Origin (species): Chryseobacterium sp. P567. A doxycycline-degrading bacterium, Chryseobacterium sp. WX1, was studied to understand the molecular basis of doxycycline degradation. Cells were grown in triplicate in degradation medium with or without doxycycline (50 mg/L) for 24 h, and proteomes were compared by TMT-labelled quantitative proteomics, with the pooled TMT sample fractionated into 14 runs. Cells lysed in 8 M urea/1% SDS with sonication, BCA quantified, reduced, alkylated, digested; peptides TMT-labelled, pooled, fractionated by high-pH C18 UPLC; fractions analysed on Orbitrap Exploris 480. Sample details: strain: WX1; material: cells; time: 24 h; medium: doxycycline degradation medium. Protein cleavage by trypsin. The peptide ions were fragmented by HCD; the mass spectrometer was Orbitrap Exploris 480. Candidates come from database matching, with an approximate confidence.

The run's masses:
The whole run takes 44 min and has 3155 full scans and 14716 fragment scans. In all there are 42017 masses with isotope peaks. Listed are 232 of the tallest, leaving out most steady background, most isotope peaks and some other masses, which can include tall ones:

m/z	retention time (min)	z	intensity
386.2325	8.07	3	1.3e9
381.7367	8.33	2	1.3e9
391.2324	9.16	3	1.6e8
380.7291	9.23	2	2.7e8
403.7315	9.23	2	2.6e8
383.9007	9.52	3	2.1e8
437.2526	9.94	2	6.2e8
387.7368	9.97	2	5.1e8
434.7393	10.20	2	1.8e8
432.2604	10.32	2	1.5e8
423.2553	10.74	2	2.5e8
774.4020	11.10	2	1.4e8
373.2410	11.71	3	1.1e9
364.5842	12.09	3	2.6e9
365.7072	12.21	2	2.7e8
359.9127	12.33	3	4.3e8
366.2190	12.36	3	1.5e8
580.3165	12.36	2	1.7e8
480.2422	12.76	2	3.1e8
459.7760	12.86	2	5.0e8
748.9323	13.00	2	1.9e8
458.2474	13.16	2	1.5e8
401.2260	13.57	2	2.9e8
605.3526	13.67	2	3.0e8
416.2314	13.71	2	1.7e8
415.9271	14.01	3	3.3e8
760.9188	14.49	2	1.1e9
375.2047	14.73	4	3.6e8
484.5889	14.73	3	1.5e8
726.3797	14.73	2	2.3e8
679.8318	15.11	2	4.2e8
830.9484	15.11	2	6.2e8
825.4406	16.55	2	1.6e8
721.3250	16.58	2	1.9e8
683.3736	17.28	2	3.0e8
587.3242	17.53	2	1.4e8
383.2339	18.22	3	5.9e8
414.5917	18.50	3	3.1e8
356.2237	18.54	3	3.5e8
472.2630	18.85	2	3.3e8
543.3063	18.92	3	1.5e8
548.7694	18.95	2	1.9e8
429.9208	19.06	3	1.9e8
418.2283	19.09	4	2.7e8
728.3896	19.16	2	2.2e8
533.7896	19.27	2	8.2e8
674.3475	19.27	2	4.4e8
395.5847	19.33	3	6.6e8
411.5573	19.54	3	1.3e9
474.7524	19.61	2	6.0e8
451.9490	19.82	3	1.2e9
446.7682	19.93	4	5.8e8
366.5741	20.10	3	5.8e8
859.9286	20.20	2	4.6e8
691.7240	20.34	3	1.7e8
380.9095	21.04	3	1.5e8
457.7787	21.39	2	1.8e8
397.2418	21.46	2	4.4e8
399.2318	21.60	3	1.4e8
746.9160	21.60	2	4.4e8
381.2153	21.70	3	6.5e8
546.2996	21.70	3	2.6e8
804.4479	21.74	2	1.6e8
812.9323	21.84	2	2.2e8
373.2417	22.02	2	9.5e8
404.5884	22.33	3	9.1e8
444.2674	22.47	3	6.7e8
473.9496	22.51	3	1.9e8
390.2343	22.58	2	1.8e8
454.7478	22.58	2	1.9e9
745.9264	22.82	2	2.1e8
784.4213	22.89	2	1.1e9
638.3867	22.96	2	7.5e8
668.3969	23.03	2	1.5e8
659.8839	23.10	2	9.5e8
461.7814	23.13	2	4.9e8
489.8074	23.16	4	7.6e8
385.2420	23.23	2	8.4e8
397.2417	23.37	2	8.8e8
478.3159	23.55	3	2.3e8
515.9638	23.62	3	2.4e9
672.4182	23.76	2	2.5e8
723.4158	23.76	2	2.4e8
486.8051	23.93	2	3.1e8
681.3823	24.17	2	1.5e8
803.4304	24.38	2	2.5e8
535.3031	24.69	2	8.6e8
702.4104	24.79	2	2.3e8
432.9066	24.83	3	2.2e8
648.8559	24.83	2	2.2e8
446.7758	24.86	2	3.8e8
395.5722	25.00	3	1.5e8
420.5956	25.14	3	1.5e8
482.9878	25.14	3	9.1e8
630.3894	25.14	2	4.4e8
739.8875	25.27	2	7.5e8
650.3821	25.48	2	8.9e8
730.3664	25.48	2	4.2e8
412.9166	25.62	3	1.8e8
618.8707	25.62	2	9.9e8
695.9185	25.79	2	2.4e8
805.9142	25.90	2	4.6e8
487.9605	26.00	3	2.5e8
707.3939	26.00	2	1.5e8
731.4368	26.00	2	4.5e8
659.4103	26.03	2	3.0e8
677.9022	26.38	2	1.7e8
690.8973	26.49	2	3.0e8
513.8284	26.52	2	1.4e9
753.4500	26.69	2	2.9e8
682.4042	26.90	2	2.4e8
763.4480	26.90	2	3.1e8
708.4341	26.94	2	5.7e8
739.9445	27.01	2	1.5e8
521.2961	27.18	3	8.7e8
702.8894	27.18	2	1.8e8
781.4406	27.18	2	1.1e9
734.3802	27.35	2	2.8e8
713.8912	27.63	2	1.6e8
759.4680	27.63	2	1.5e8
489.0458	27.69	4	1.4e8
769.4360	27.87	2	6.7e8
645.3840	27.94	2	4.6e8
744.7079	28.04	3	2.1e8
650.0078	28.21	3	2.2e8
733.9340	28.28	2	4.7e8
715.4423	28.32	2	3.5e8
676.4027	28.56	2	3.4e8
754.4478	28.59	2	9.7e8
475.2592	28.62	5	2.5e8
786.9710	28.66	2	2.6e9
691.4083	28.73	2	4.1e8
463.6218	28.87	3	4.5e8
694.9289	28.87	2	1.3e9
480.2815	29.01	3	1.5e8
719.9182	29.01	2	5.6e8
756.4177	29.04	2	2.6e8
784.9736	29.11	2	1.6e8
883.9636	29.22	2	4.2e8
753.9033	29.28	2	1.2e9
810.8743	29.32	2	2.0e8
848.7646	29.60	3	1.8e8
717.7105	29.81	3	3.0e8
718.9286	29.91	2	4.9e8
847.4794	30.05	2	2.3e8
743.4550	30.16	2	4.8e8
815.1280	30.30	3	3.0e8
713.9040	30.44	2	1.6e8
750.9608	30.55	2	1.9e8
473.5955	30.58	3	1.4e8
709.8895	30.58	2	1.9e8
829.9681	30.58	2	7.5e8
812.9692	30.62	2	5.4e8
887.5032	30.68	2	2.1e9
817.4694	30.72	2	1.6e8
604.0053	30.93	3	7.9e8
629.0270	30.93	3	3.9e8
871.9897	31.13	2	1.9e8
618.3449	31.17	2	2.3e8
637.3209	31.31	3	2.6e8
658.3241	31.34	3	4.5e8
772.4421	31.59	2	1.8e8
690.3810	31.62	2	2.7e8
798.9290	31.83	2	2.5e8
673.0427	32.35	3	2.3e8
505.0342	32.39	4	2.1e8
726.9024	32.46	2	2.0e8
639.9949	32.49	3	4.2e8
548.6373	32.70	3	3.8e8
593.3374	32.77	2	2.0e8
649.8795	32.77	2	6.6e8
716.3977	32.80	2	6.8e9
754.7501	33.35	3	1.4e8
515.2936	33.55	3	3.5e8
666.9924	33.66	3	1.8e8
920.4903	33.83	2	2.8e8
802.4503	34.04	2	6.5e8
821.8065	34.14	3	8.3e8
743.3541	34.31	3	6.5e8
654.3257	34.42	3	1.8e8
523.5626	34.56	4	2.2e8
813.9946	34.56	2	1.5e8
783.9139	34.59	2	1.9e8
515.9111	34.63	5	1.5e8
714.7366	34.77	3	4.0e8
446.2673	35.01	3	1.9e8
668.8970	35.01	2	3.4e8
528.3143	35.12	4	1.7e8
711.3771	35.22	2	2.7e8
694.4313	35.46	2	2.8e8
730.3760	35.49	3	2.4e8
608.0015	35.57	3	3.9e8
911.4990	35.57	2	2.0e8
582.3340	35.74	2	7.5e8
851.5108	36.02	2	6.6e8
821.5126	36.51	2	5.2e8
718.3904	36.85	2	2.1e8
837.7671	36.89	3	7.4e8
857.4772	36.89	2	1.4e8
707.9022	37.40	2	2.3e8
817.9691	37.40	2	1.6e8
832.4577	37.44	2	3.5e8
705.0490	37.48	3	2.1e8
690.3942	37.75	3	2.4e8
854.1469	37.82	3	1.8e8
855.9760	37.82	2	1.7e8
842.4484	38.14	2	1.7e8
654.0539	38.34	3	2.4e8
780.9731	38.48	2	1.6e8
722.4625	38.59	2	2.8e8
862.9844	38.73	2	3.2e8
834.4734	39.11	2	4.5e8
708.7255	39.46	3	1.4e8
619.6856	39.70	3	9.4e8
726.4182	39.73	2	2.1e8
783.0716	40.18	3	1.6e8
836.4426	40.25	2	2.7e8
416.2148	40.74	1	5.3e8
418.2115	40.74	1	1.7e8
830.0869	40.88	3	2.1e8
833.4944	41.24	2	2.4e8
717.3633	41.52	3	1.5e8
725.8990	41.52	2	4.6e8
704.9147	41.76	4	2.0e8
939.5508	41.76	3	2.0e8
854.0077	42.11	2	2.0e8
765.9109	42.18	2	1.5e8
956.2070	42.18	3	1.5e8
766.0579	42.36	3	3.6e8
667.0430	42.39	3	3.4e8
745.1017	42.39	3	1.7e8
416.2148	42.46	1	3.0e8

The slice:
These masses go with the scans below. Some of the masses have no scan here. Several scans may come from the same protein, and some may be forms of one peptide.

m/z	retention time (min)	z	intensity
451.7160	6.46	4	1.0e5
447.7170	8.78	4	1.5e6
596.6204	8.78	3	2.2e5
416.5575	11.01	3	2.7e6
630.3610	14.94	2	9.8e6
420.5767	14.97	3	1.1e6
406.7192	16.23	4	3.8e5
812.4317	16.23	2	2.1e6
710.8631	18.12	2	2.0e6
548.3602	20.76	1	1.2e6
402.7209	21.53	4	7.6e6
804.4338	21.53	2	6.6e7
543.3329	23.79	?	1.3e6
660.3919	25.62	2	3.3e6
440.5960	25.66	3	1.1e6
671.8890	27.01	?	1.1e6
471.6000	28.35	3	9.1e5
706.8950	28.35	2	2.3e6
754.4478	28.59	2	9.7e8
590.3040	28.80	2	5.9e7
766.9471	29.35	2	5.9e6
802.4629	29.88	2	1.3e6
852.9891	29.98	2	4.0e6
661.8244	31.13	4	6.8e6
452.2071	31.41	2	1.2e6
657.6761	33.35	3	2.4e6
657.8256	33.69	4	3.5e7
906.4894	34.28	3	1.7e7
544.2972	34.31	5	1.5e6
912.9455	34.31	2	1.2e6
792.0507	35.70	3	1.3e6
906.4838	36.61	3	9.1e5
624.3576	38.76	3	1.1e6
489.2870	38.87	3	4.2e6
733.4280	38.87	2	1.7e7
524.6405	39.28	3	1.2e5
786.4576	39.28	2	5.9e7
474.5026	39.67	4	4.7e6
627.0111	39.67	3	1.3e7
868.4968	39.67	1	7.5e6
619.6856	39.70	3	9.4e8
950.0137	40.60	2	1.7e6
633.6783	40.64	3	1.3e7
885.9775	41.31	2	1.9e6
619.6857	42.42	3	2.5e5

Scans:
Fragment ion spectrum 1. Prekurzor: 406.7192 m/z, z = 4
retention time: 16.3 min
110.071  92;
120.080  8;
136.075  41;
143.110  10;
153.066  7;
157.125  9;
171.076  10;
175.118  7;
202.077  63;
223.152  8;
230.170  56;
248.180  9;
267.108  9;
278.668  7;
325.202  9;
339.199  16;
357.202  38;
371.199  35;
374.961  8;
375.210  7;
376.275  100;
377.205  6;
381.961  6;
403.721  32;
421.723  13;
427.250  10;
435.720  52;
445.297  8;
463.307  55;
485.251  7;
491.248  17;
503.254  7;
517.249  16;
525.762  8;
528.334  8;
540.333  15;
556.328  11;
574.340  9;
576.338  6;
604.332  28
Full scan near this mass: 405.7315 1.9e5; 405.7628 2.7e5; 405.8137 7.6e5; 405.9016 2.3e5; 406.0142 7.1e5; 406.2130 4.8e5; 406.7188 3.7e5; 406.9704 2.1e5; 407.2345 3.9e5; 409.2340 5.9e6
Possible sequences:
#1 (tmt)-M(ox)NLHEYQSK(tmt) (confidence 0.99)
Source protein: Succinate--CoA ligase [ADP-forming] subunit beta (sucC, A0A411DKH7, Chryseobacterium indologenes)
Peak identities: imm H = 110.07; imm Y = 136.08; y2-H2O^2+ = 223.15; whole tag = 230.17; internal-HE = 267.11; b4^2+ = 371.20; y1 = 376.28; b1 = 377.21; b2-CH4SO = 427.25; b5^2+ = 435.72; y2-H2O = 445.30; y2 = 463.31; b2 = 491.25; b6^2+ = 517.25; b3-CH4SO = 540.33; y3-NH3 = 574.34; a3 = 576.34; b3 = 604.33

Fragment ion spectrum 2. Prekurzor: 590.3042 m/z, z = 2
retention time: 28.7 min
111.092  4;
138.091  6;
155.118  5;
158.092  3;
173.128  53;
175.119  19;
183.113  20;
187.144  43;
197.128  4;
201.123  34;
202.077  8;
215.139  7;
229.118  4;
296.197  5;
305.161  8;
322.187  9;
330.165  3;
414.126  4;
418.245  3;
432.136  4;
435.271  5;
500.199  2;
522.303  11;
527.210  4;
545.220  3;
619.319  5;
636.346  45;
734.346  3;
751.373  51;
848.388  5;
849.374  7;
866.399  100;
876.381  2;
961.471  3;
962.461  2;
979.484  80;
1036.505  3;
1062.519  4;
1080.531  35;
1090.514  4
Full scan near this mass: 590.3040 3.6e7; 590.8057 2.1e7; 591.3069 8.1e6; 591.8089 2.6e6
Possible sequences:
#1 VTLDDNSLFR (confidence 0.99)
Source protein: Succinate--CoA ligase [ADP-forming] subunit beta (sucC, A0A411DKH7, Chryseobacterium indologenes)
Peak identities: y1-NH3 = 158.09; a2 = 173.13; y1 = 175.12; b2-H2O = 183.11; internal-TL-CO = 187.14; internal-TL-H2O = 197.13; b2 = 201.12; internal-TL = 215.14; internal-LD = 229.12; b3-H2O = 296.20; y2-NH3 = 305.16; y2 = 322.19; internal-TLD = 330.17; y3-NH3 = 418.25; internal-DDNS = 432.14; y3 = 435.27; y4 = 522.30; y5-NH3 = 619.32; y5 = 636.35; y6-NH3 = 734.35; y6 = 751.37; y7-H2O = 848.39; y7-NH3 = 849.37; y7 = 866.40; y8-H2O = 961.47; y8-NH3 = 962.46; y8 = 979.48; y9-H2O = 1062.52; y9 = 1080.53

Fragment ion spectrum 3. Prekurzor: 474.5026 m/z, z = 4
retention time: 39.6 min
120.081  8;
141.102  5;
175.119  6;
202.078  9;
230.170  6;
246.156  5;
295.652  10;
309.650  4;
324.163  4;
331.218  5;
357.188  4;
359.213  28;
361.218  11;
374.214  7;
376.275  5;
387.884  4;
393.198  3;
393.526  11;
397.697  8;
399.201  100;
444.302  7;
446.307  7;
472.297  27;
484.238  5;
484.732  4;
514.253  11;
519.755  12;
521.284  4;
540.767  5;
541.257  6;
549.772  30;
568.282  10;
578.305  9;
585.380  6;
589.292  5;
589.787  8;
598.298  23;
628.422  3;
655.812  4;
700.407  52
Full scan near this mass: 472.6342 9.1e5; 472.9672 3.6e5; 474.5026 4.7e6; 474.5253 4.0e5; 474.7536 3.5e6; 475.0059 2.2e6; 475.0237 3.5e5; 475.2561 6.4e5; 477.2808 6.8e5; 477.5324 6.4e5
Possible sequences: no confident match

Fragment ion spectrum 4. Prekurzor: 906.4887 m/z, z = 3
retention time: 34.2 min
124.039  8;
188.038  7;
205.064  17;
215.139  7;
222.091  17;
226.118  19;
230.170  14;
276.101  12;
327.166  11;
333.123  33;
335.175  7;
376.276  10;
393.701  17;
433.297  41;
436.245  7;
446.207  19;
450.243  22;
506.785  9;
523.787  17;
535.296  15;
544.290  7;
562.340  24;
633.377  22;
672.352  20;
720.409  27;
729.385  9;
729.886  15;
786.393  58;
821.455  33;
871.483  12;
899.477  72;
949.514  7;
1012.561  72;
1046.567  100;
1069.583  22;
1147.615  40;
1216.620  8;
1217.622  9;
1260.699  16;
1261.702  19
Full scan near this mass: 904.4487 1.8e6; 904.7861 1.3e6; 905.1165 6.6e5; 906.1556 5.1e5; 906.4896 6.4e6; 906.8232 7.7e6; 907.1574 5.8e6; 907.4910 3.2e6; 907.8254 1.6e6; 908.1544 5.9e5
Possible sequences:
#1 (tmt)-ENAQNIIGM(ox)QLITPQTSAEGK(tmt) (confidence 0.99)
Source protein: Succinate--CoA ligase [ADP-forming] subunit beta (sucC, A0A411DKH7, Chryseobacterium indologenes)
Peak identities: internal-GM(ox) = 205.06; internal-IT = 215.14; internal-PQ = 226.12; whole tag = 230.17; internal-M(ox)Q = 276.10; internal-TPQ = 327.17; internal-GM(ox)Q = 333.12; y1 = 376.28; y2 = 433.30; internal-IGM(ox)Q = 446.21; y8^2+ = 523.79; b3 = 544.29; y3 = 562.34; y4 = 633.38; b4 = 672.35; y5 = 720.41; b5 = 786.39; y6 = 821.46; a6 = 871.48; b6 = 899.48; y7 = 949.51; b7 = 1012.56; y8 = 1046.57; b8 = 1069.58; y9 = 1147.62; b9 = 1216.62; b9 isotope = 1217.62; y10 = 1260.70; y10 isotope = 1261.70

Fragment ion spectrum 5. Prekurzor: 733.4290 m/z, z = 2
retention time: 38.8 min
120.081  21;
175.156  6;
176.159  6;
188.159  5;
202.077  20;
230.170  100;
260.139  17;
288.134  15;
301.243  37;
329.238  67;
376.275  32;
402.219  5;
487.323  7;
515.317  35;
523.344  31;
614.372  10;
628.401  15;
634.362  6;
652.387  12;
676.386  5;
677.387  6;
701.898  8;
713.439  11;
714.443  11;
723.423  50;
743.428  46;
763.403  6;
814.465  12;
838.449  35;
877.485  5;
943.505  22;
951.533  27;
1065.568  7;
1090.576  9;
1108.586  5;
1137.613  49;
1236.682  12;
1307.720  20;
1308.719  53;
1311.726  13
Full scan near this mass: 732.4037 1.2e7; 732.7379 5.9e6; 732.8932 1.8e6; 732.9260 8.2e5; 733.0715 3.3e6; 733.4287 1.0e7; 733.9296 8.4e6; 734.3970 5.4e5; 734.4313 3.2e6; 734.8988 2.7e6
Possible sequences:
#1 (tmt)-VWIDAEFK(tmt) (confidence 0.99)
Source protein: SufE family protein (EG352_15120, A0A1Z3W6A3, Chryseobacterium indologenes)
Peak identities: imm F = 120.08; whole tag = 230.17; a1 = 301.24; b1 = 329.24; y1 = 376.28; a2 = 487.32; b2 = 515.32; y2 = 523.34; b3 = 628.40; y3 = 652.39; y4 = 723.42; b4 = 743.43; b5 = 814.47; y5 = 838.45; b6 = 943.51; y6 = 951.53; b7 = 1090.58; y7 = 1137.61

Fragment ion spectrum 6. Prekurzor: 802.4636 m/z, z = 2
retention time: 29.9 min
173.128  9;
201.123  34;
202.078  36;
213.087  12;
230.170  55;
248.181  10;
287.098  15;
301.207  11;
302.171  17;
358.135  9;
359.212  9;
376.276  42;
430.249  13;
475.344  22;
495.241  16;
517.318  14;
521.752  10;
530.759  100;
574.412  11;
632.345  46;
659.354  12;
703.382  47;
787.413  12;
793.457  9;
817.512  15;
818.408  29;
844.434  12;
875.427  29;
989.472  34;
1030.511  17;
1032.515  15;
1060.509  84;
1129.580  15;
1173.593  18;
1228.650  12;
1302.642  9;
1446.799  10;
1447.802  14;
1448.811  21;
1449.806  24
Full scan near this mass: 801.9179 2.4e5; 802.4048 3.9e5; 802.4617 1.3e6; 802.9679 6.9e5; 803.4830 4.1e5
Possible sequences:
#1 (tmt)-AETGAQGWVVK(tmt) (confidence 0.99)
Source protein: Succinate--CoA ligase [ADP-forming] subunit beta (sucC, A0A411DKH7, Chryseobacterium indologenes)
Peak identities: whole tag = 230.17; b1 = 301.21; y1 = 376.28; b2 = 430.25; y2 = 475.34; y3 = 574.41; b5 = 659.35; b6 = 787.41; p-H2O^2+ = 793.46; y5 = 817.51; b7 = 844.43; b8 = 1030.51; b9 = 1129.58; b10 = 1228.65

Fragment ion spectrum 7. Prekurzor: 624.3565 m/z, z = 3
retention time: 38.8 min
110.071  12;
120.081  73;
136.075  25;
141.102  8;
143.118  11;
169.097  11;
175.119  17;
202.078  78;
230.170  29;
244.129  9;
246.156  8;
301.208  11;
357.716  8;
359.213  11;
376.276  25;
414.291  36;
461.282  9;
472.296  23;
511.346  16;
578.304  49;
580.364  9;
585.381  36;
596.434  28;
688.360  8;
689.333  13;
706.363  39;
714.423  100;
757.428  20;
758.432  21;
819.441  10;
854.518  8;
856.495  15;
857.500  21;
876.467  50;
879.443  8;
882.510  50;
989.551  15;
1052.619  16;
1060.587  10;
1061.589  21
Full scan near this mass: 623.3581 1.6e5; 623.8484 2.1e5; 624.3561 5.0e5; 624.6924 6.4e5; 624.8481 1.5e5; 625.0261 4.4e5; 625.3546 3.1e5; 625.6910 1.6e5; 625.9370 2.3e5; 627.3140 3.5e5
Possible sequences: no reliable match

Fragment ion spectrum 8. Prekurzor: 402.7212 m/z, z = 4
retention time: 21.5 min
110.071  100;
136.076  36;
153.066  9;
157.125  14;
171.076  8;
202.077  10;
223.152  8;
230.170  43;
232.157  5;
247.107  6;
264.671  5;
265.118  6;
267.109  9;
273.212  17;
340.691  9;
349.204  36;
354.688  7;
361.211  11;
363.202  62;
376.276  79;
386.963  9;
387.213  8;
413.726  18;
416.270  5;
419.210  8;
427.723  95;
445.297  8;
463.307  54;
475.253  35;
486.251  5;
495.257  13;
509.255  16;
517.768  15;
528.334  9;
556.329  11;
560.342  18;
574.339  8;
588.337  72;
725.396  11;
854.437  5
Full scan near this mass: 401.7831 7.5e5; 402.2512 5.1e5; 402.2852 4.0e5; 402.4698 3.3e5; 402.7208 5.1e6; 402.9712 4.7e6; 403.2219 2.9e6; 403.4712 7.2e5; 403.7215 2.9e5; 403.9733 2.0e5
Compared with scan 1, this peptide measures about 15.99 Da lighter. Shared peaks include scan 1's y1 and y2. Moved by the same mass, divided by the ion's charge: that scan's b1 to 361.21, b2 to 475.25, b3 to 588.34, b4^2+ to 363.20, b5^2+ to 427.72.
Possible sequences:
#1 (tmt)-MNLHEYQSK(tmt) (confidence 0.99)
Source protein: Succinate--CoA ligase [ADP-forming] subunit beta (sucC, A0A411DKH7, Chryseobacterium indologenes)
Peak identities: imm H = 110.07; imm Y = 136.08; y2-H2O^2+ = 223.15; whole tag = 230.17; y2^2+ = 232.16; internal-HE = 267.11; b4-NH3^2+ = 354.69; b1 = 361.21; b4^2+ = 363.20; y1 = 376.28; b5-NH3^2+ = 419.21; b5^2+ = 427.72; y2-H2O = 445.30; y2 = 463.31; b2 = 475.25; b6^2+ = 509.26; a3 = 560.34; y3-NH3 = 574.34; b3 = 588.34; b4 = 725.40; b5 = 854.44

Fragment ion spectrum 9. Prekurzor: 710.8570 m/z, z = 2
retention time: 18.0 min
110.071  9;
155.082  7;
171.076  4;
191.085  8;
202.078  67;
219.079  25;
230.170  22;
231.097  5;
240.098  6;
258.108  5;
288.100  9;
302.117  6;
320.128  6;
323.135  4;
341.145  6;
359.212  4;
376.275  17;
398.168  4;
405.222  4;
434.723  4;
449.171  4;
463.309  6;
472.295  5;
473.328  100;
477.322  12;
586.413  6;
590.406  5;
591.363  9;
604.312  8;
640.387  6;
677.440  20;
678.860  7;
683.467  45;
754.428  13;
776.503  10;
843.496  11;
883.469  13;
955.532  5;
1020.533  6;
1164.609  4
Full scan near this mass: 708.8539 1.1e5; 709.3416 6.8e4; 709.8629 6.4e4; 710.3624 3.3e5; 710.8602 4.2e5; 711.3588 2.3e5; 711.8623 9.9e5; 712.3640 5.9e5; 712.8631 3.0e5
Compared with scan 8, the neutral mass is about 187.16 Da lighter. Recurring here: that scan's y1 and y2. Shifted by that mass: that scan's b2 to 288.10.
Possible sequences:
#1 (ac)-MNLHEYQSK(tmt) (confidence 0.99)
Source protein: Succinate--CoA ligase [ADP-forming] subunit beta (sucC, A0A411DKH7, Chryseobacterium indologenes)
Peak identities: imm H = 110.07; whole tag = 230.17; b2 = 288.10; y1 = 376.28; y2 = 463.31; y3 = 591.36; y4 = 754.43; y5 = 883.47; y6 = 1020.53

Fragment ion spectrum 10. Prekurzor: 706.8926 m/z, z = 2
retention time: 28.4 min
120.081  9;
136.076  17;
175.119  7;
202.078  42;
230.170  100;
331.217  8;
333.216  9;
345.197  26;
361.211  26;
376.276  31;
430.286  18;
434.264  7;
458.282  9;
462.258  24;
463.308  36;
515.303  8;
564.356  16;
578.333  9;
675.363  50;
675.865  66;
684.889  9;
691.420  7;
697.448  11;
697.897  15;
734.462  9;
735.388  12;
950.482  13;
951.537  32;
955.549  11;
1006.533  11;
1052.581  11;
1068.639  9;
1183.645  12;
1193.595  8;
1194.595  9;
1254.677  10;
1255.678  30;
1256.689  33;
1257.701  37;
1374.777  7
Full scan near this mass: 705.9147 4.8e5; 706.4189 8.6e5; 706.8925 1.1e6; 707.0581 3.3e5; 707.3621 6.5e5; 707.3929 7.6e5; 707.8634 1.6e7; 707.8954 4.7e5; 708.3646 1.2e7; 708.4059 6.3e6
Possible sequences:
#1 (tmt)-MTPYIDSK(tmt) (confidence 0.90)
Source protein: ATP synthase subunit delta (atpH, A0AAJ1R441, Chryseobacterium gambrini)
Peak identities: imm Y = 136.08; whole tag = 230.17; a1 = 333.22; b1 = 361.21; y1 = 376.28; a2 = 434.26; b2 = 462.26; y2 = 463.31; y3 = 578.33; y4 = 691.42; p-H2O^2+ = 697.90; b6 = 950.48; y6 = 951.54; y7 = 1052.58

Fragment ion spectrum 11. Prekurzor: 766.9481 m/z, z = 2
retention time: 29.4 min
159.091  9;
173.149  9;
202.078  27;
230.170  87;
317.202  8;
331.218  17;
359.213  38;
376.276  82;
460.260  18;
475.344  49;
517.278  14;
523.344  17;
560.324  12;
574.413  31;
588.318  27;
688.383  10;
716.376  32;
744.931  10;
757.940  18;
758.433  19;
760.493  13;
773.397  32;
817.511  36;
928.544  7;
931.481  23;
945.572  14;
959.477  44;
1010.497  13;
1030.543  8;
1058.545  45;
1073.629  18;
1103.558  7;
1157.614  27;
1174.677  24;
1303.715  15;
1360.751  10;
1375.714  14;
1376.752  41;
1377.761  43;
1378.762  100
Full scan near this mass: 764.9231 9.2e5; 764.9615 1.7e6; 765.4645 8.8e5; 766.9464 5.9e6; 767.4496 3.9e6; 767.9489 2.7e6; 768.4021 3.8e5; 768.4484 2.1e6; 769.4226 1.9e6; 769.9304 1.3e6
Against scan 6, this peptide measures about 71.03 Da lighter. Shared peaks include scan 6's y1, y2, y3 and y5. Shifted by that mass: that scan's b2 to 359.21 (b1 here), b5 to 588.32 (b4 here), b6 to 716.38 (b5 here), b7 to 773.40 (b6 here), b8 to 959.48 (b7 here).
Possible sequences:
#1 (tmt)-ETGAQGWVVK(tmt) (confidence 0.99)
Source protein: Succinate--CoA ligase [ADP-forming] subunit beta (sucC, A0A411DKH7, Chryseobacterium indologenes)
Peak identities: imm W = 159.09; whole tag = 230.17; a1 = 331.22; b1 = 359.21; y1 = 376.28; b2 = 460.26; y2 = 475.34; b3 = 517.28; a4 = 560.32; y3 = 574.41; b4 = 588.32; a5 = 688.38; b5 = 716.38; p-H2O^2+ = 757.94; p-NH3^2+ = 758.43; y4 = 760.49; b6 = 773.40; y5 = 817.51; y6-NH3 = 928.54; a7 = 931.48; y6 = 945.57; b7 = 959.48; b8 = 1058.55; y8 = 1073.63; b9 = 1157.61; y9 = 1174.68

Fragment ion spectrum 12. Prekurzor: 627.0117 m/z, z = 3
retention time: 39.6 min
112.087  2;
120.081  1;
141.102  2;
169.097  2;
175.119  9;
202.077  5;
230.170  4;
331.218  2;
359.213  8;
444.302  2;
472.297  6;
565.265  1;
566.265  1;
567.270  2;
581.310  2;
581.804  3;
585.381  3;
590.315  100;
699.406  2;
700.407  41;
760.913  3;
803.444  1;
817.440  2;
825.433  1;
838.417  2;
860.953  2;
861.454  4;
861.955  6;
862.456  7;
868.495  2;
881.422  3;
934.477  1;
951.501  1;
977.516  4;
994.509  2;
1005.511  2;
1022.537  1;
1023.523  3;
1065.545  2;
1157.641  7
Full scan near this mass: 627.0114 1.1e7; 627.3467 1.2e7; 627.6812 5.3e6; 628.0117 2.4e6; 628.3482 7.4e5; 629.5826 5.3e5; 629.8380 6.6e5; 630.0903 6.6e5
Possible sequences: unassigned

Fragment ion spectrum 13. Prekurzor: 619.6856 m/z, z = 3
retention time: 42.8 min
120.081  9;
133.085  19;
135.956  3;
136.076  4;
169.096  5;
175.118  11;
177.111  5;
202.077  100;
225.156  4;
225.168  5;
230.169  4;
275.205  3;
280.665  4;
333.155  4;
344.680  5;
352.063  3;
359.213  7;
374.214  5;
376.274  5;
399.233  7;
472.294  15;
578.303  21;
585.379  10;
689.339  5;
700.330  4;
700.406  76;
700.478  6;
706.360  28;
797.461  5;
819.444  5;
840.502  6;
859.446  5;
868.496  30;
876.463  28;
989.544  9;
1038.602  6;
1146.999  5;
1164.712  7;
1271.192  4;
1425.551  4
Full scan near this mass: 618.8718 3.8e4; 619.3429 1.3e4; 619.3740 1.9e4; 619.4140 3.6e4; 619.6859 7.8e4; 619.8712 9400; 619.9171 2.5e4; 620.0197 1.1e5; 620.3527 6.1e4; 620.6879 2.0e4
Possible sequences:
#1 (tmt)-EIIDPALGLQGFQAR (confidence 0.65)
#2 (tmt)-ELIDPAIGLQGFQAR (confidence 0.35)
Leucine and isoleucine cannot be told apart here.
Source protein: Succinate--CoA ligase [ADP-forming] subunit beta (sucC, A0A411DKH7, Chryseobacterium indologenes)
Peak identities, taking the likeliest candidate: imm F = 120.08; internal-PA = 169.10; y1 = 175.12; whole tag = 230.17; internal-QGF = 333.16; b1 = 359.21; y3 = 374.21; b2 = 472.29; y5 = 578.30; b3 = 585.38; y6-NH3 = 689.34; b4 = 700.41; y6 = 706.36; b5 = 797.46; y7 = 819.44; a6 = 840.50; y8-NH3 = 859.45; b6 = 868.50; y8 = 876.46; y9 = 989.54; b8 = 1038.60

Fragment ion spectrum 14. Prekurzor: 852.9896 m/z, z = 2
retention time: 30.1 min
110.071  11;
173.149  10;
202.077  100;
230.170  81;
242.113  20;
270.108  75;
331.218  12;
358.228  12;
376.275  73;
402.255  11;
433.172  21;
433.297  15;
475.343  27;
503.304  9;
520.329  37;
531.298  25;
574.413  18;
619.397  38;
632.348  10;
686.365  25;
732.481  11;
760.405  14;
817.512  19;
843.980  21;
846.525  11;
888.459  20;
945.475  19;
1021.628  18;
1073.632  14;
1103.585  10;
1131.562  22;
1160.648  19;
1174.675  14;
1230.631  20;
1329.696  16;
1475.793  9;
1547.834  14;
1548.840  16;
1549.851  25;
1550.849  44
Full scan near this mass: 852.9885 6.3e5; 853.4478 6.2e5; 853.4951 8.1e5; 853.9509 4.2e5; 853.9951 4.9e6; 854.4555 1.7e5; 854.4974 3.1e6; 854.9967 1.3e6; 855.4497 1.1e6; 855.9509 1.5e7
Relative to scan 6, this peptide measures about 101.05 Da heavier. The peaks in common include that scan's y1, y2, y3 and y5. Shifted by that mass: that scan's b1 to 402.26 (b2 here), b2 to 531.30 (b3 here), b5 to 760.41 (b6 here), b6 to 888.46 (b7 here), b7 to 945.48 (b8 here).
Possible sequences:
#1 (tmt)-TAETGAQGWVVK(tmt) (confidence 0.99)
Source protein: Succinate--CoA ligase [ADP-forming] subunit beta (sucC, A0A411DKH7, Chryseobacterium indologenes)
Peak identities: whole tag = 230.17; b1 = 331.22; y1 = 376.28; b2 = 402.26; y2 = 475.34; a3 = 503.30; b3 = 531.30; y3 = 574.41; b4 = 632.35; b6 = 760.41; y5 = 817.51; p-H2O^2+ = 843.98; b7 = 888.46; b8 = 945.48; y8 = 1073.63; b9 = 1131.56; y9 = 1174.68; b10 = 1230.63; b11 = 1329.70

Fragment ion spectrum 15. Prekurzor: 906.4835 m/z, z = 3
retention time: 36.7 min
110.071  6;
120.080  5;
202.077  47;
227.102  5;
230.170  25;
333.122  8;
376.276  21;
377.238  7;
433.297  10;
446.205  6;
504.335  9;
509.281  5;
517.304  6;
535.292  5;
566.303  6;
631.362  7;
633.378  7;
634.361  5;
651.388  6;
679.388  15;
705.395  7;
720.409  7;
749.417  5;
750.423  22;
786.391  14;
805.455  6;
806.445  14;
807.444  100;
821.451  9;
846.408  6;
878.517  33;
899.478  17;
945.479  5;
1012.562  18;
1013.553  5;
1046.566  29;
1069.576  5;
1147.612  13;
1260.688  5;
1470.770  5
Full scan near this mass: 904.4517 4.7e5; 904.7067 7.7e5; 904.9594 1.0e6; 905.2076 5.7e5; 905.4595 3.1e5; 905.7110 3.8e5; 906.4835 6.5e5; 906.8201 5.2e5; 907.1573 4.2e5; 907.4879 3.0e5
Same precursor as scan 4, but 2 min later. Shared peaks include scan 4's y1, y2, y4, y5, y6, y8, y9 and y10.
Possible sequences:
#1 (tmt)-ENAQNIIGM(ox)QLITPQTSAEGK(tmt) (confidence 0.90)
Source protein: Succinate--CoA ligase [ADP-forming] subunit beta (sucC, A0A411DKH7, Chryseobacterium indologenes)
Peak identities: whole tag = 230.17; internal-GM(ox)Q = 333.12; y1 = 376.28; y2 = 433.30; internal-IGM(ox)Q = 446.21; y4 = 633.38; y5 = 720.41; b5 = 786.39; y6 = 821.45; b6 = 899.48; b7 = 1012.56; y8 = 1046.57; b8 = 1069.58; y9 = 1147.61; y10 = 1260.69

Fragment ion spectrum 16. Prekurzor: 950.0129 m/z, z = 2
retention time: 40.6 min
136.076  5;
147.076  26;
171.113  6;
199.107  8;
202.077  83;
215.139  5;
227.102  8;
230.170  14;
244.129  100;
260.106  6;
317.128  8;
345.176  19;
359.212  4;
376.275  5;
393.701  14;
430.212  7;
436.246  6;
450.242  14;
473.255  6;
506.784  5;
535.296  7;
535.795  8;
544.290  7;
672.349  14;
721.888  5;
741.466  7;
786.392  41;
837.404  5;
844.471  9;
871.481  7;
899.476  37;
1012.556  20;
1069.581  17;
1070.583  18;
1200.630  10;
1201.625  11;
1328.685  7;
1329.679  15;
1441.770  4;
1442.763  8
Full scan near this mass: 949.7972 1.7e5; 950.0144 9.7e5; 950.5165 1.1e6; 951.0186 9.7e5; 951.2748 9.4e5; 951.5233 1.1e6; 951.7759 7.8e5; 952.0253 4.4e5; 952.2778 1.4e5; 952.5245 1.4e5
Relative to scan 15, this peptide measures about 818.42 Da lighter. The peaks in common include that scan's b5, b6, b7 and b8.
Possible sequences:
#1 (tmt)-ENAQNIIGMQLITPQ (confidence 0.99)
Source protein: Succinate--CoA ligase [ADP-forming] subunit beta (sucC, A0A411DKH7, Chryseobacterium indologenes)
Peak identities: y1 = 147.08; internal-IG = 171.11; internal-TP = 199.11; internal-IT = 215.14; y2-NH3 = 227.10; whole tag = 230.17; y2 = 244.13; internal-MQ = 260.11; internal-GMQ = 317.13; y3 = 345.18; b1 = 359.21; internal-IGMQ = 430.21; b2 = 473.26; b3 = 544.29; b4 = 672.35; b5 = 786.39; a6 = 871.48; b6 = 899.48; b7 = 1012.56; b8 = 1069.58; b8 isotope = 1070.58; b9 = 1200.63; b9 isotope = 1201.63; b10 = 1328.69; b11 = 1441.77

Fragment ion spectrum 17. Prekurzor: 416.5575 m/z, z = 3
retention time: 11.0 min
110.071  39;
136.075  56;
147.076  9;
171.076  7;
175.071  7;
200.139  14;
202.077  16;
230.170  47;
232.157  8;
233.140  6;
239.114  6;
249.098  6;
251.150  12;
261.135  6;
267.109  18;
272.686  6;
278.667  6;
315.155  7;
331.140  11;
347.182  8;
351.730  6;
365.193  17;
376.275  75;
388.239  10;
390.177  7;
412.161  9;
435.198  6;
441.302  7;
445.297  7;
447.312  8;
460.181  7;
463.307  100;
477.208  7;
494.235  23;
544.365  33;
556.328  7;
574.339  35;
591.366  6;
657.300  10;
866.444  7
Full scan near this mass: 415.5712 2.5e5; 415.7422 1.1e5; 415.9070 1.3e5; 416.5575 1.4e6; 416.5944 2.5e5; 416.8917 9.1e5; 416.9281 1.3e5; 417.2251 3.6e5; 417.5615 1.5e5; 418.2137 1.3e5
Compared with scan 8, this peptide measures about 360.21 Da lighter. Shared peaks include that scan's y1, y2 and y2^2+. Moved by the same mass: that scan's b4 to 365.19 (b3 here), b5 to 494.24 (b4 here).
Possible sequences:
#1 NLHEYQSK(tmt) (confidence 0.99)
Source protein: Succinate--CoA ligase [ADP-forming] subunit beta (sucC, A0A411DKH7, Chryseobacterium indologenes)
Peak identities: imm H = 110.07; imm Y = 136.08; a2 = 200.14; whole tag = 230.17; y2^2+ = 232.16; internal-HE-CO = 239.11; internal-HE-H2O = 249.10; internal-LH = 251.15; internal-HE = 267.11; b3-H2O = 347.18; b3 = 365.19; y1 = 376.28; y2-H2O = 445.30; y2 = 463.31; b4-NH3 = 477.21; b4 = 494.24; y3-NH3 = 574.34; y3 = 591.37; b5 = 657.30; y5-NH3 = 866.44

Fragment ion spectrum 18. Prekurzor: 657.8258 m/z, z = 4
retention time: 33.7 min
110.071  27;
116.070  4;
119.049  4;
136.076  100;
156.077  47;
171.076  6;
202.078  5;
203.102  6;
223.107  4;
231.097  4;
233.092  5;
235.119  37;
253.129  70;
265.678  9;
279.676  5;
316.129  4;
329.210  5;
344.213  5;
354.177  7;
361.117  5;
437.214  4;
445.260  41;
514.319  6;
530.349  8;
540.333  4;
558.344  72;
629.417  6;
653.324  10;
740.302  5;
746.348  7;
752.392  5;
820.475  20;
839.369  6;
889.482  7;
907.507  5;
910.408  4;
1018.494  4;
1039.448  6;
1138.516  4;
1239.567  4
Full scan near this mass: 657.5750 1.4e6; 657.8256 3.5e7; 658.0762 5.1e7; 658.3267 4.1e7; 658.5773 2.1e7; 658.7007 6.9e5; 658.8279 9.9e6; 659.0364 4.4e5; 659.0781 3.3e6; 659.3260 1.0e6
Possible sequences:
#1 (tmt)-NTIVYSTEGGMDIEHVAEVTPH (confidence 0.99)
Source protein: Succinate--CoA ligase [ADP-forming] subunit beta (sucC, A0A411DKH7, Chryseobacterium indologenes)
Peak identities: imm H = 110.07; imm Y = 136.08; y1 = 156.08; internal-TE-CO = 203.10; internal-TE = 231.10; y2-H2O = 235.12; y2 = 253.13; b1 = 344.21; y3 = 354.18; internal-GGMD = 361.12; internal-EHVA = 437.21; b2 = 445.26; a3 = 530.35; b3-H2O = 540.33; b3 = 558.34; y6 = 653.32; y14^2+ = 746.35; y7 = 752.39; b5 = 820.48; b6 = 907.51; y9 = 1018.49

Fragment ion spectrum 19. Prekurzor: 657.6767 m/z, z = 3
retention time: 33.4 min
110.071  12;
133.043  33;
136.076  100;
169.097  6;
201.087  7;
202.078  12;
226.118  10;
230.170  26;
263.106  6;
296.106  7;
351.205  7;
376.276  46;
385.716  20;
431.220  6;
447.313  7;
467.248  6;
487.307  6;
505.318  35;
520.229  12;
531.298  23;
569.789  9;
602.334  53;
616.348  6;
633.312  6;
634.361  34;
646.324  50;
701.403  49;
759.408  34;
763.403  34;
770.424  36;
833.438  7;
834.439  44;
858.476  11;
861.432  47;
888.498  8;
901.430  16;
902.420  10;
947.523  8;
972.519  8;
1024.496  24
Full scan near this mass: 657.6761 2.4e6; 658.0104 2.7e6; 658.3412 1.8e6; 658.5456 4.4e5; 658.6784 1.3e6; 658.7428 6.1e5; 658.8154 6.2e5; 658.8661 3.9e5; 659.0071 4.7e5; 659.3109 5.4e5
Possible sequences:
#1 (tmt)-DSVAVC(cam)YLAEEEK(tmt) (confidence 0.99)
Source protein: RNA methyltransferase (EU348_22010, A0A411DTJ9, Chryseobacterium indologenes)
Peak identities: imm C(cam) = 133.04; imm Y = 136.08; internal-AE = 201.09; whole tag = 230.17; y1 = 376.28; y2-H2O = 487.31; y2 = 505.32; b3 = 531.30; b4 = 602.33; y3-H2O = 616.35; y3 = 634.36; b5 = 701.40; y4 = 763.40; a6 = 833.44; y5 = 834.44; b6 = 861.43; y6 = 947.52; b7 = 1024.50

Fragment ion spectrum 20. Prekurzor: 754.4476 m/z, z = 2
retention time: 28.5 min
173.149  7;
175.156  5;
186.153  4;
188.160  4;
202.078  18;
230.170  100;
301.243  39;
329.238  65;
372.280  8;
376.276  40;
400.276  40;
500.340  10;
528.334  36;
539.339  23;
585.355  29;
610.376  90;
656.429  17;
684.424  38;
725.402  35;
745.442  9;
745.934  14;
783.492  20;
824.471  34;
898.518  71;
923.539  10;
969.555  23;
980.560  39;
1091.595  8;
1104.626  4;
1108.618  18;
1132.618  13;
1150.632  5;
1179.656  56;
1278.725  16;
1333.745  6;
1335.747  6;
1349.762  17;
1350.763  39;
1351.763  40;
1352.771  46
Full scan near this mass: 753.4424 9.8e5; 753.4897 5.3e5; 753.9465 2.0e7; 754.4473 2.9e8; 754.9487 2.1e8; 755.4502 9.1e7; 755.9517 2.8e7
Possible sequences:
#1 (tmt)-VAQGVVDAYK(tmt) (confidence 0.99)
Source protein: Succinate--CoA ligase [ADP-forming] subunit beta (sucC, A0A411DKH7, Chryseobacterium indologenes)
Peak identities: whole tag = 230.17; a1 = 301.24; b1 = 329.24; a2 = 372.28; y1 = 376.28; b2 = 400.28; a3 = 500.34; b3 = 528.33; y2 = 539.34; b4 = 585.36; y3 = 610.38; a5 = 656.43; b5 = 684.42; y4 = 725.40; p-H2O^2+ = 745.44; p-NH3^2+ = 745.93; b6 = 783.49; y5 = 824.47; b7 = 898.52; y6 = 923.54; b8 = 969.56; y7 = 980.56; y8-NH3 = 1091.60; a9 = 1104.63; y8 = 1108.62; b9 = 1132.62; y9 = 1179.66

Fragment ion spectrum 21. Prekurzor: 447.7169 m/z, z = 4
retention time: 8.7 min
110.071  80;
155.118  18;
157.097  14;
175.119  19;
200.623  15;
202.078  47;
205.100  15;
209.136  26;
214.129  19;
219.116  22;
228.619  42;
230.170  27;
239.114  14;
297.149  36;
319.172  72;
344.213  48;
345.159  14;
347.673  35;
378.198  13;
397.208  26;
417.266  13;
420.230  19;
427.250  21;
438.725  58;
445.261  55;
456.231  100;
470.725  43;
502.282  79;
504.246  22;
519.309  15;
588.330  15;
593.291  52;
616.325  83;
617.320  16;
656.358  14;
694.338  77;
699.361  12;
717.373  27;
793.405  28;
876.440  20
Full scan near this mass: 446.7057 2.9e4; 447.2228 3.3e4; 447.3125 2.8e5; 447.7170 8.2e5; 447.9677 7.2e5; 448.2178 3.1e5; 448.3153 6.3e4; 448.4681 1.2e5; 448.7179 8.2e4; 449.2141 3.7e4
Possible sequences:
#1 (tmt)-NTGNTMM(ox)VTHHGSR (confidence 0.95)
#2 (tmt)-NTGNTM(ox)MVTHHGSR (confidence 0.05)
The doubt is over which residue is modified.
Source protein: 3'-phosphate/5'-hydroxy nucleic acid ligase (EU348_16235, A0A411DQJ7, Chryseobacterium indologenes)
Peak identities, taking the likeliest candidate: imm H = 110.07; y1 = 175.12; y4^2+ = 228.62; whole tag = 230.17; internal-TH = 239.11; y5^2+ = 297.15; y3 = 319.17; b1 = 344.21; y6^2+ = 347.67; y7^2+ = 397.21; a2 = 417.27; b2-H2O = 427.25; y8-CH4SO^2+ = 438.73; b2 = 445.26; y4 = 456.23; y8^2+ = 470.73; b3 = 502.28; a4 = 588.33; y5 = 593.29; b4 = 616.33; y6 = 694.34; b5-H2O = 699.36; b5 = 717.37; y7 = 793.41; y8-CH4SO = 876.44

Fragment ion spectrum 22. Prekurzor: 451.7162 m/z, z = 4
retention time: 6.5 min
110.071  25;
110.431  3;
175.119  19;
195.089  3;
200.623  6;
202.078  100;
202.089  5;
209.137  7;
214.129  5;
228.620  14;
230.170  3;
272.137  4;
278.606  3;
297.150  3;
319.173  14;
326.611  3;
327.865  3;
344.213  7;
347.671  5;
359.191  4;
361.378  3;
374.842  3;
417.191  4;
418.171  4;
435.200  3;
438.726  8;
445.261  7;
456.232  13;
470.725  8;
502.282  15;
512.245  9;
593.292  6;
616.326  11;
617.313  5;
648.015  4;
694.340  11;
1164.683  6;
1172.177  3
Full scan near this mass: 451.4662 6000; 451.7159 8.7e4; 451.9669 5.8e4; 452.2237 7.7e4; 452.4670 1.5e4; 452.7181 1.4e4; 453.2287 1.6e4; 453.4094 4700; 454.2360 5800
Relative to scan 21, the neutral mass is about 16.00 Da heavier. Recurring here: scan 21's y3, y4, y4^2+, y5, y5^2+, y6, y6^2+ and y8^2+.
Possible sequences:
#1 (tmt)-NTGNTM(ox)M(ox)VTHHGSR (confidence 0.99)
Source protein: 3'-phosphate/5'-hydroxy nucleic acid ligase (EU348_16235, A0A411DQJ7, Chryseobacterium indologenes)
Peak identities: imm H = 110.07; y1 = 175.12; internal-HG = 195.09; y4^2+ = 228.62; whole tag = 230.17; y5^2+ = 297.15; y3 = 319.17; b1 = 344.21; y6^2+ = 347.67; y8-CH4SO^2+ = 438.73; b2 = 445.26; y4 = 456.23; y8^2+ = 470.73; b3 = 502.28; y5 = 593.29; b4 = 616.33; y6 = 694.34

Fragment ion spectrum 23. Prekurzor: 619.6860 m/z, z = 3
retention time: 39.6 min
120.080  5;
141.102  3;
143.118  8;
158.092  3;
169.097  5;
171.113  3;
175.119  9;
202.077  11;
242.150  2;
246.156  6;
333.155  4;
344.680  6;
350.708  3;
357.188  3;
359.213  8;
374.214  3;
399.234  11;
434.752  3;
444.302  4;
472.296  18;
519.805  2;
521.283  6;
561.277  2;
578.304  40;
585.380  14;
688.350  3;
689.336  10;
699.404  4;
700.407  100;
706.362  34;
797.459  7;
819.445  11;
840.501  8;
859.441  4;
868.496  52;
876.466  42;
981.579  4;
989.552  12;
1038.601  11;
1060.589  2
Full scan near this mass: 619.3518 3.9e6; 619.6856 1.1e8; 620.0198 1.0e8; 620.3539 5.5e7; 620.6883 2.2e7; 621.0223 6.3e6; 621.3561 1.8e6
Possible sequences:
#1 (tmt)-EIIDPALGLQGFQAR (confidence 0.65)
#2 (tmt)-ELIDPAIGLQGFQAR (confidence 0.35)
Leucine and isoleucine cannot be told apart here.
Source protein: Succinate--CoA ligase [ADP-forming] subunit beta (sucC, A0A411DKH7, Chryseobacterium indologenes)
Peak identities, taking the likeliest candidate: imm F = 120.08; internal-PA-CO = 141.10; internal-LG-CO = 143.12; y1-NH3 = 158.09; internal-PA = 169.10; internal-LG = 171.11; y1 = 175.12; internal-LQ = 242.15; y2 = 246.16; internal-QGF = 333.16; y3-NH3 = 357.19; b1 = 359.21; y3 = 374.21; a2 = 444.30; b2 = 472.30; y4 = 521.28; y5-NH3 = 561.28; y5 = 578.30; b3 = 585.38; y6-NH3 = 689.34; b4 = 700.41; y6 = 706.36; b5 = 797.46; y7 = 819.45; a6 = 840.50; y8-NH3 = 859.44; b6 = 868.50; y8 = 876.47; b7 = 981.58; y9 = 989.55; b8 = 1038.60; y10 = 1060.59

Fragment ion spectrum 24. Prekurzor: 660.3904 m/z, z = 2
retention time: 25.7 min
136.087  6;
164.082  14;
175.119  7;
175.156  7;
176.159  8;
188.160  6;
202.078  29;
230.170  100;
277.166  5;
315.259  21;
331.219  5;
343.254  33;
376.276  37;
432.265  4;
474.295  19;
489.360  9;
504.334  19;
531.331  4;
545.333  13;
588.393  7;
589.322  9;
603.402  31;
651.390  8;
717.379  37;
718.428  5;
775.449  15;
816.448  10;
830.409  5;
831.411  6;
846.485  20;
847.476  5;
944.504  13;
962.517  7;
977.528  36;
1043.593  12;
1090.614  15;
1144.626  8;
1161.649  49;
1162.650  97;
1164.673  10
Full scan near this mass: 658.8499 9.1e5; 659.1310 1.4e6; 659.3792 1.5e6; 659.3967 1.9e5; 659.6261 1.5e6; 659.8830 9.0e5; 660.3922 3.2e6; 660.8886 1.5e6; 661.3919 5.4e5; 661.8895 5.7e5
Possible sequences:
#1 (tmt)-IMAGDVQK(tmt) (confidence 0.99)
Source protein: 3'-phosphate/5'-hydroxy nucleic acid ligase (EU348_16235, A0A411DQJ7, Chryseobacterium indologenes)
Peak identities: whole tag = 230.17; a1 = 315.26; b1 = 343.25; y1 = 376.28; b2 = 474.30; y2 = 504.33; b3 = 545.33; y3 = 603.40; p-H2O^2+ = 651.39; b5 = 717.38; y4 = 718.43; y5 = 775.45; b6 = 816.45; y6 = 846.49; b7 = 944.50; y7 = 977.53

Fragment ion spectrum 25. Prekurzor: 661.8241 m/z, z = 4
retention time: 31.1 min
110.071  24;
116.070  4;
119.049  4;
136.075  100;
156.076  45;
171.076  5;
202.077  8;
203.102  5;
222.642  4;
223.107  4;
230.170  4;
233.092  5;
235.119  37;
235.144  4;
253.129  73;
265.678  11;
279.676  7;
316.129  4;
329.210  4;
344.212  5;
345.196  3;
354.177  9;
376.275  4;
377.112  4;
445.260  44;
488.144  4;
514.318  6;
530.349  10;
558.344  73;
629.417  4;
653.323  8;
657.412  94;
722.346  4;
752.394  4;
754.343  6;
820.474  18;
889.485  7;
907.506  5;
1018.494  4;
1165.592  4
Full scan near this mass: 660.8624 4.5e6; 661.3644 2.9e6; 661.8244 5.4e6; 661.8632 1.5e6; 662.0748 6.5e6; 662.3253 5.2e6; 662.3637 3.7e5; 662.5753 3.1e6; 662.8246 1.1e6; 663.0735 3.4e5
Compared with scan 18, the neutral mass is about 15.99 Da heavier. The peaks in common include scan 18's b5, b6, y1, y2, y3, y6, y7 and y9. Moved by the same mass, divided by the ion's charge: scan 18's y14^2+ to 754.34.
Possible sequences:
#1 (tmt)-NTIVYSTEGGM(ox)DIEHVAEVTPH (confidence 0.99)
Source protein: Succinate--CoA ligase [ADP-forming] subunit beta (sucC, A0A411DKH7, Chryseobacterium indologenes)
Peak identities: imm H = 110.07; imm Y = 136.08; y1 = 156.08; whole tag = 230.17; y2-H2O = 235.12; y2 = 253.13; b1 = 344.21; y3 = 354.18; internal-GGM(ox)D = 377.11; b2 = 445.26; a3 = 530.35; b3 = 558.34; a4 = 629.42; y6 = 653.32; b4 = 657.41; y14-CH4SO^2+ = 722.35; y7 = 752.39; y14^2+ = 754.34; b5 = 820.47; b6 = 907.51; y9 = 1018.49

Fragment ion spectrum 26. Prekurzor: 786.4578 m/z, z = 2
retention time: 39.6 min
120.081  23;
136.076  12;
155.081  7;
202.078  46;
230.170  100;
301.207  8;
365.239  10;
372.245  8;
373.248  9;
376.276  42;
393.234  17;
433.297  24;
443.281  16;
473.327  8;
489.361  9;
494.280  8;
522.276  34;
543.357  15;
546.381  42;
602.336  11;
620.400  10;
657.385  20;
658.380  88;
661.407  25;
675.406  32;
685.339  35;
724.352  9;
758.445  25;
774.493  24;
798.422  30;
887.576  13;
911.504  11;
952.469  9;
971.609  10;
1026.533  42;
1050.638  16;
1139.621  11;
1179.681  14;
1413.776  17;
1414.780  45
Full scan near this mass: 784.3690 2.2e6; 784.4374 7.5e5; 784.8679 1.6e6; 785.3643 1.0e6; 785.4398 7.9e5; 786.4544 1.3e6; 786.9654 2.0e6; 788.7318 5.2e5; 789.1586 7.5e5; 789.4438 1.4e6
Possible sequences:
#1 (tmt)-YEYIIDLGK(tmt) (confidence 0.99)
Source protein: SufE family protein (EG352_15120, A0A1Z3W6A3, Chryseobacterium indologenes)
Peak identities: imm Y = 136.08; whole tag = 230.17; a1 = 365.24; y1 = 376.28; b1 = 393.23; y2 = 433.30; a2 = 494.28; b2 = 522.28; y3 = 546.38; y4 = 661.41; b3 = 685.34; y5 = 774.49; b4 = 798.42; y6 = 887.58; b5 = 911.50; b6 = 1026.53; y7 = 1050.64; b7 = 1139.62; y8 = 1179.68

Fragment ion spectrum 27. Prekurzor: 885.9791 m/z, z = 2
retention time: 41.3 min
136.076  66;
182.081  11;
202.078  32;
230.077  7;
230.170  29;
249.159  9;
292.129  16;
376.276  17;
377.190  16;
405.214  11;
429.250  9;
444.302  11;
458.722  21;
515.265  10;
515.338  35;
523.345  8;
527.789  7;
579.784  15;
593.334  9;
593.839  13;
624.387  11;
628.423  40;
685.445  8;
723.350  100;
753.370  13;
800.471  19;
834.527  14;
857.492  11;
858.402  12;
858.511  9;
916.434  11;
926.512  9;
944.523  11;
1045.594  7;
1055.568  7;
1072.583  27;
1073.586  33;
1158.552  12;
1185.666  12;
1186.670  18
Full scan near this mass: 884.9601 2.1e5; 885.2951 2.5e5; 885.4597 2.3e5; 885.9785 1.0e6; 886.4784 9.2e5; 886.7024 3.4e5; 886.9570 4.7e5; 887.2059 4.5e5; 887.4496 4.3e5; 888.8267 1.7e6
Possible sequences:
#1 (tmt)-TIAIGDGSQIYQLY (confidence 0.50)
#2 (tmt)-TIAIGDGSQLYQLY (confidence 0.50)
Leucine and isoleucine cannot be told apart here.
Source protein: Putative K(+)-stimulated pyrophosphate-energized sodium pump (hppA, A0AAD0YQT3, Chryseobacterium indologenes)
Peak identities, taking the likeliest candidate: imm Y = 136.08; y1 = 182.08; internal-GDG = 230.08; whole tag = 230.17; y3-H2O = 405.21; b2 = 444.30; b3 = 515.34; b4 = 628.42; b5 = 685.45; b6 = 800.47; b7 = 857.49; b8-H2O = 926.51; b8 = 944.52; b9 = 1072.58; b9 isotope = 1073.59; b10 = 1185.67; b10 isotope = 1186.67

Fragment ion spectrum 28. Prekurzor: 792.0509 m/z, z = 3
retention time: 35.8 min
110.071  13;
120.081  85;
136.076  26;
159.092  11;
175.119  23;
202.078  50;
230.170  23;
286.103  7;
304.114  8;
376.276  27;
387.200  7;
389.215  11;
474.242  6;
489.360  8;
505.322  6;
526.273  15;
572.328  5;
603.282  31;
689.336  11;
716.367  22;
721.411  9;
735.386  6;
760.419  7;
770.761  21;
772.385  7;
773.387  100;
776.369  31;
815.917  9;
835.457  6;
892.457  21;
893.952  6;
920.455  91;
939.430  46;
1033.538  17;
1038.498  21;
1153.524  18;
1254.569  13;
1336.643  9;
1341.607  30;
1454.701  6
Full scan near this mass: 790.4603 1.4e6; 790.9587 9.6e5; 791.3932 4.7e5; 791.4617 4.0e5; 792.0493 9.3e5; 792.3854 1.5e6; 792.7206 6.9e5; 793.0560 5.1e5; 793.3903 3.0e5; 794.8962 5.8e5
Possible sequences:
#1 (tmt)-DEELGFISTDVYSYHVDR (confidence 0.99)
Source protein: DUF1826 domain-containing protein (EU348_06855, A0A411DKM2, Chryseobacterium indologenes)
Peak identities: imm H = 110.07; imm F = 120.08; imm Y = 136.08; y1 = 175.12; whole tag = 230.17; internal-STD-H2O = 286.10; internal-STD = 304.11; y3 = 389.22; b2 = 474.24; y4 = 526.27; b3 = 603.28; y5 = 689.34; b4 = 716.37; b5 = 773.39; y6 = 776.37; a6 = 892.46; b6 = 920.46; y7 = 939.43; b7 = 1033.54; y8 = 1038.50; y9 = 1153.52; y10 = 1254.57; b10 = 1336.64; y11 = 1341.61; y12 = 1454.70

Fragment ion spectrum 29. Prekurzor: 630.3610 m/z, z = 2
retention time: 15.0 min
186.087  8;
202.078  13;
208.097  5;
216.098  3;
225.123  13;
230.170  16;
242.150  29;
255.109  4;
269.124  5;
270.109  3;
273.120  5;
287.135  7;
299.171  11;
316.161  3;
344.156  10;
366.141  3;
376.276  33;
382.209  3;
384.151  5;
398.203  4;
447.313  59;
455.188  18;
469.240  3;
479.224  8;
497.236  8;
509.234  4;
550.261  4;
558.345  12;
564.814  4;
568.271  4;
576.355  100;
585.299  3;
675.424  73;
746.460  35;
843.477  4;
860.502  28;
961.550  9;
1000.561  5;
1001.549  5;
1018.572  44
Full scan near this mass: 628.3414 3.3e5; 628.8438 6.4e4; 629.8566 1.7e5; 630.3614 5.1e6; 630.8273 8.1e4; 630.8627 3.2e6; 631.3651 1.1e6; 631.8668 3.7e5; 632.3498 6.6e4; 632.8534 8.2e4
Possible sequences:
#1 LQGTNAVEAK(tmt) (confidence 0.99)
Source protein: Succinate--CoA ligase [ADP-forming] subunit beta (sucC, A0A411DKH7, Chryseobacterium indologenes)
Peak identities: internal-QG = 186.09; internal-TN = 216.10; b2-NH3 = 225.12; whole tag = 230.17; b2 = 242.15; internal-GTN-H2O = 255.11; internal-QGT-H2O = 269.12; internal-GTN = 273.12; internal-QGT = 287.14; b3 = 299.17; internal-GTNA = 344.16; y1 = 376.28; b4-H2O = 382.21; y2 = 447.31; b5-NH3 = 497.24; y3-H2O = 558.35; y9-H2O^2+ = 564.81; b6-NH3 = 568.27; y3 = 576.36; b6 = 585.30; y4 = 675.42; y5 = 746.46; y6-NH3 = 843.48; y6 = 860.50; y7 = 961.55; y8-H2O = 1000.56; y8-NH3 = 1001.55; y8 = 1018.57

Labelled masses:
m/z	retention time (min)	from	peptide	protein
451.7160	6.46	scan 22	(tmt)-NTGNTM(ox)M(ox)VTHHGSR	3'-phosphate/5'-hydroxy nucleic acid ligase (A0A411DQJ7)
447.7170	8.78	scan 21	(tmt)-NTGNTMM(ox)VTHHGSR (site uncertain)	3'-phosphate/5'-hydroxy nucleic acid ligase (A0A411DQJ7)
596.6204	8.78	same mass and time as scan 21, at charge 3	(tmt)-NTGNTMM(ox)VTHHGSR (site uncertain)	3'-phosphate/5'-hydroxy nucleic acid ligase (A0A411DQJ7)
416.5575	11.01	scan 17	NLHEYQSK(tmt)	sucC
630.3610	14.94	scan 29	LQGTNAVEAK(tmt)	sucC
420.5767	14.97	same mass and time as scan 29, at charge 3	LQGTNAVEAK(tmt)	sucC
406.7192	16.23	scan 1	(tmt)-M(ox)NLHEYQSK(tmt)	sucC
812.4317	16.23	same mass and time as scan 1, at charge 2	(tmt)-M(ox)NLHEYQSK(tmt)	sucC
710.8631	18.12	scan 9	(ac)-MNLHEYQSK(tmt)	sucC
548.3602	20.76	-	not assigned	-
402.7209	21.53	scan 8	(tmt)-MNLHEYQSK(tmt)	sucC
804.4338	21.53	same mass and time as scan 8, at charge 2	(tmt)-MNLHEYQSK(tmt)	sucC
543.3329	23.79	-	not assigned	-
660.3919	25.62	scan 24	(tmt)-IMAGDVQK(tmt)	3'-phosphate/5'-hydroxy nucleic acid ligase (A0A411DQJ7)
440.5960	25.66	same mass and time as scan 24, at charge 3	(tmt)-IMAGDVQK(tmt)	3'-phosphate/5'-hydroxy nucleic acid ligase (A0A411DQJ7)
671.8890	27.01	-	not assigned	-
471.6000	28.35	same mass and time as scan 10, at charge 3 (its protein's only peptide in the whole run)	(tmt)-MTPYIDSK(tmt)	atpH (rests on one peptide)
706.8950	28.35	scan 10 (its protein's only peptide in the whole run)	(tmt)-MTPYIDSK(tmt)	atpH (rests on one peptide)
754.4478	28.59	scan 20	(tmt)-VAQGVVDAYK(tmt)	sucC
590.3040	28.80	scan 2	VTLDDNSLFR	sucC
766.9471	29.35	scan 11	(tmt)-ETGAQGWVVK(tmt)	sucC
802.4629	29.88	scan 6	(tmt)-AETGAQGWVVK(tmt)	sucC
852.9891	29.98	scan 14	(tmt)-TAETGAQGWVVK(tmt)	sucC
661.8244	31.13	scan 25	(tmt)-NTIVYSTEGGM(ox)DIEHVAEVTPH	sucC
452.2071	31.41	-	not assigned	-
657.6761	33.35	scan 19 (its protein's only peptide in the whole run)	(tmt)-DSVAVC(cam)YLAEEEK(tmt)	RNA methyltransferase (A0A411DTJ9) (rests on one peptide)
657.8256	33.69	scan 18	(tmt)-NTIVYSTEGGMDIEHVAEVTPH	sucC
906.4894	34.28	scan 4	(tmt)-ENAQNIIGM(ox)QLITPQTSAEGK(tmt)	sucC
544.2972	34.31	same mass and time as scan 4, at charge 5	(tmt)-ENAQNIIGM(ox)QLITPQTSAEGK(tmt)	sucC
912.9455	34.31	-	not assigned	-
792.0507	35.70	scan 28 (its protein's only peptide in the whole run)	(tmt)-DEELGFISTDVYSYHVDR	DUF1826 domain-containing protein (A0A411DKM2) (rests on one peptide)
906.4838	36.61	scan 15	(tmt)-ENAQNIIGM(ox)QLITPQTSAEGK(tmt)	sucC
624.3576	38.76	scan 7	not assigned	-
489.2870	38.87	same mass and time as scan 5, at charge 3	(tmt)-VWIDAEFK(tmt)	SufE family protein (A0A1Z3W6A3)
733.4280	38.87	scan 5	(tmt)-VWIDAEFK(tmt)	SufE family protein (A0A1Z3W6A3)
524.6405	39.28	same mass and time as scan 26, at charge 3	(tmt)-YEYIIDLGK(tmt)	SufE family protein (A0A1Z3W6A3)
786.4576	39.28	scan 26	(tmt)-YEYIIDLGK(tmt)	SufE family protein (A0A1Z3W6A3)
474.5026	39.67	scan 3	not assigned	-
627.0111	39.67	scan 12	not assigned	-
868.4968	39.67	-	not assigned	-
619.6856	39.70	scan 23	(tmt)-EIIDPALGLQGFQAR (I or L uncertain)	sucC
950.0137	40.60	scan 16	(tmt)-ENAQNIIGMQLITPQ	sucC
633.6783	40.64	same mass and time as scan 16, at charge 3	(tmt)-ENAQNIIGMQLITPQ	sucC
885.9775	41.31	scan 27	(tmt)-TIAIGDGSQIYQLY (I or L uncertain)	hppA
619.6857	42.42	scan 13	(tmt)-EIIDPALGLQGFQAR (I or L uncertain)	sucC

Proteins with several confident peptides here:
- Scans 1, 2, 4, 6, 8, 9, 11, 13, 14, 15, 16, 17, 18, 20, 23, 25 and 29: 12 peptides of Succinate--CoA ligase [ADP-forming] subunit beta (sucC, A0A411DKH7, Chryseobacterium indologenes). These scans cover residues 1-9, 39-50, 75-95, 130-151, 156-170, 225-234, 337-346 and 359-368 of its 396 residues.
- Scans 5 and 26: 2 peptides of SufE family protein (EG352_15120, A0A1Z3W6A3, Chryseobacterium indologenes). These scans cover residues 24-32 and 55-62 of its 139 residues.
- Scans 21, 22 and 24: 2 peptides of 3'-phosphate/5'-hydroxy nucleic acid ligase (EU348_16235, A0A411DQJ7, Chryseobacterium indologenes). These scans cover residues 212-225 and 440-447 of its 460 residues.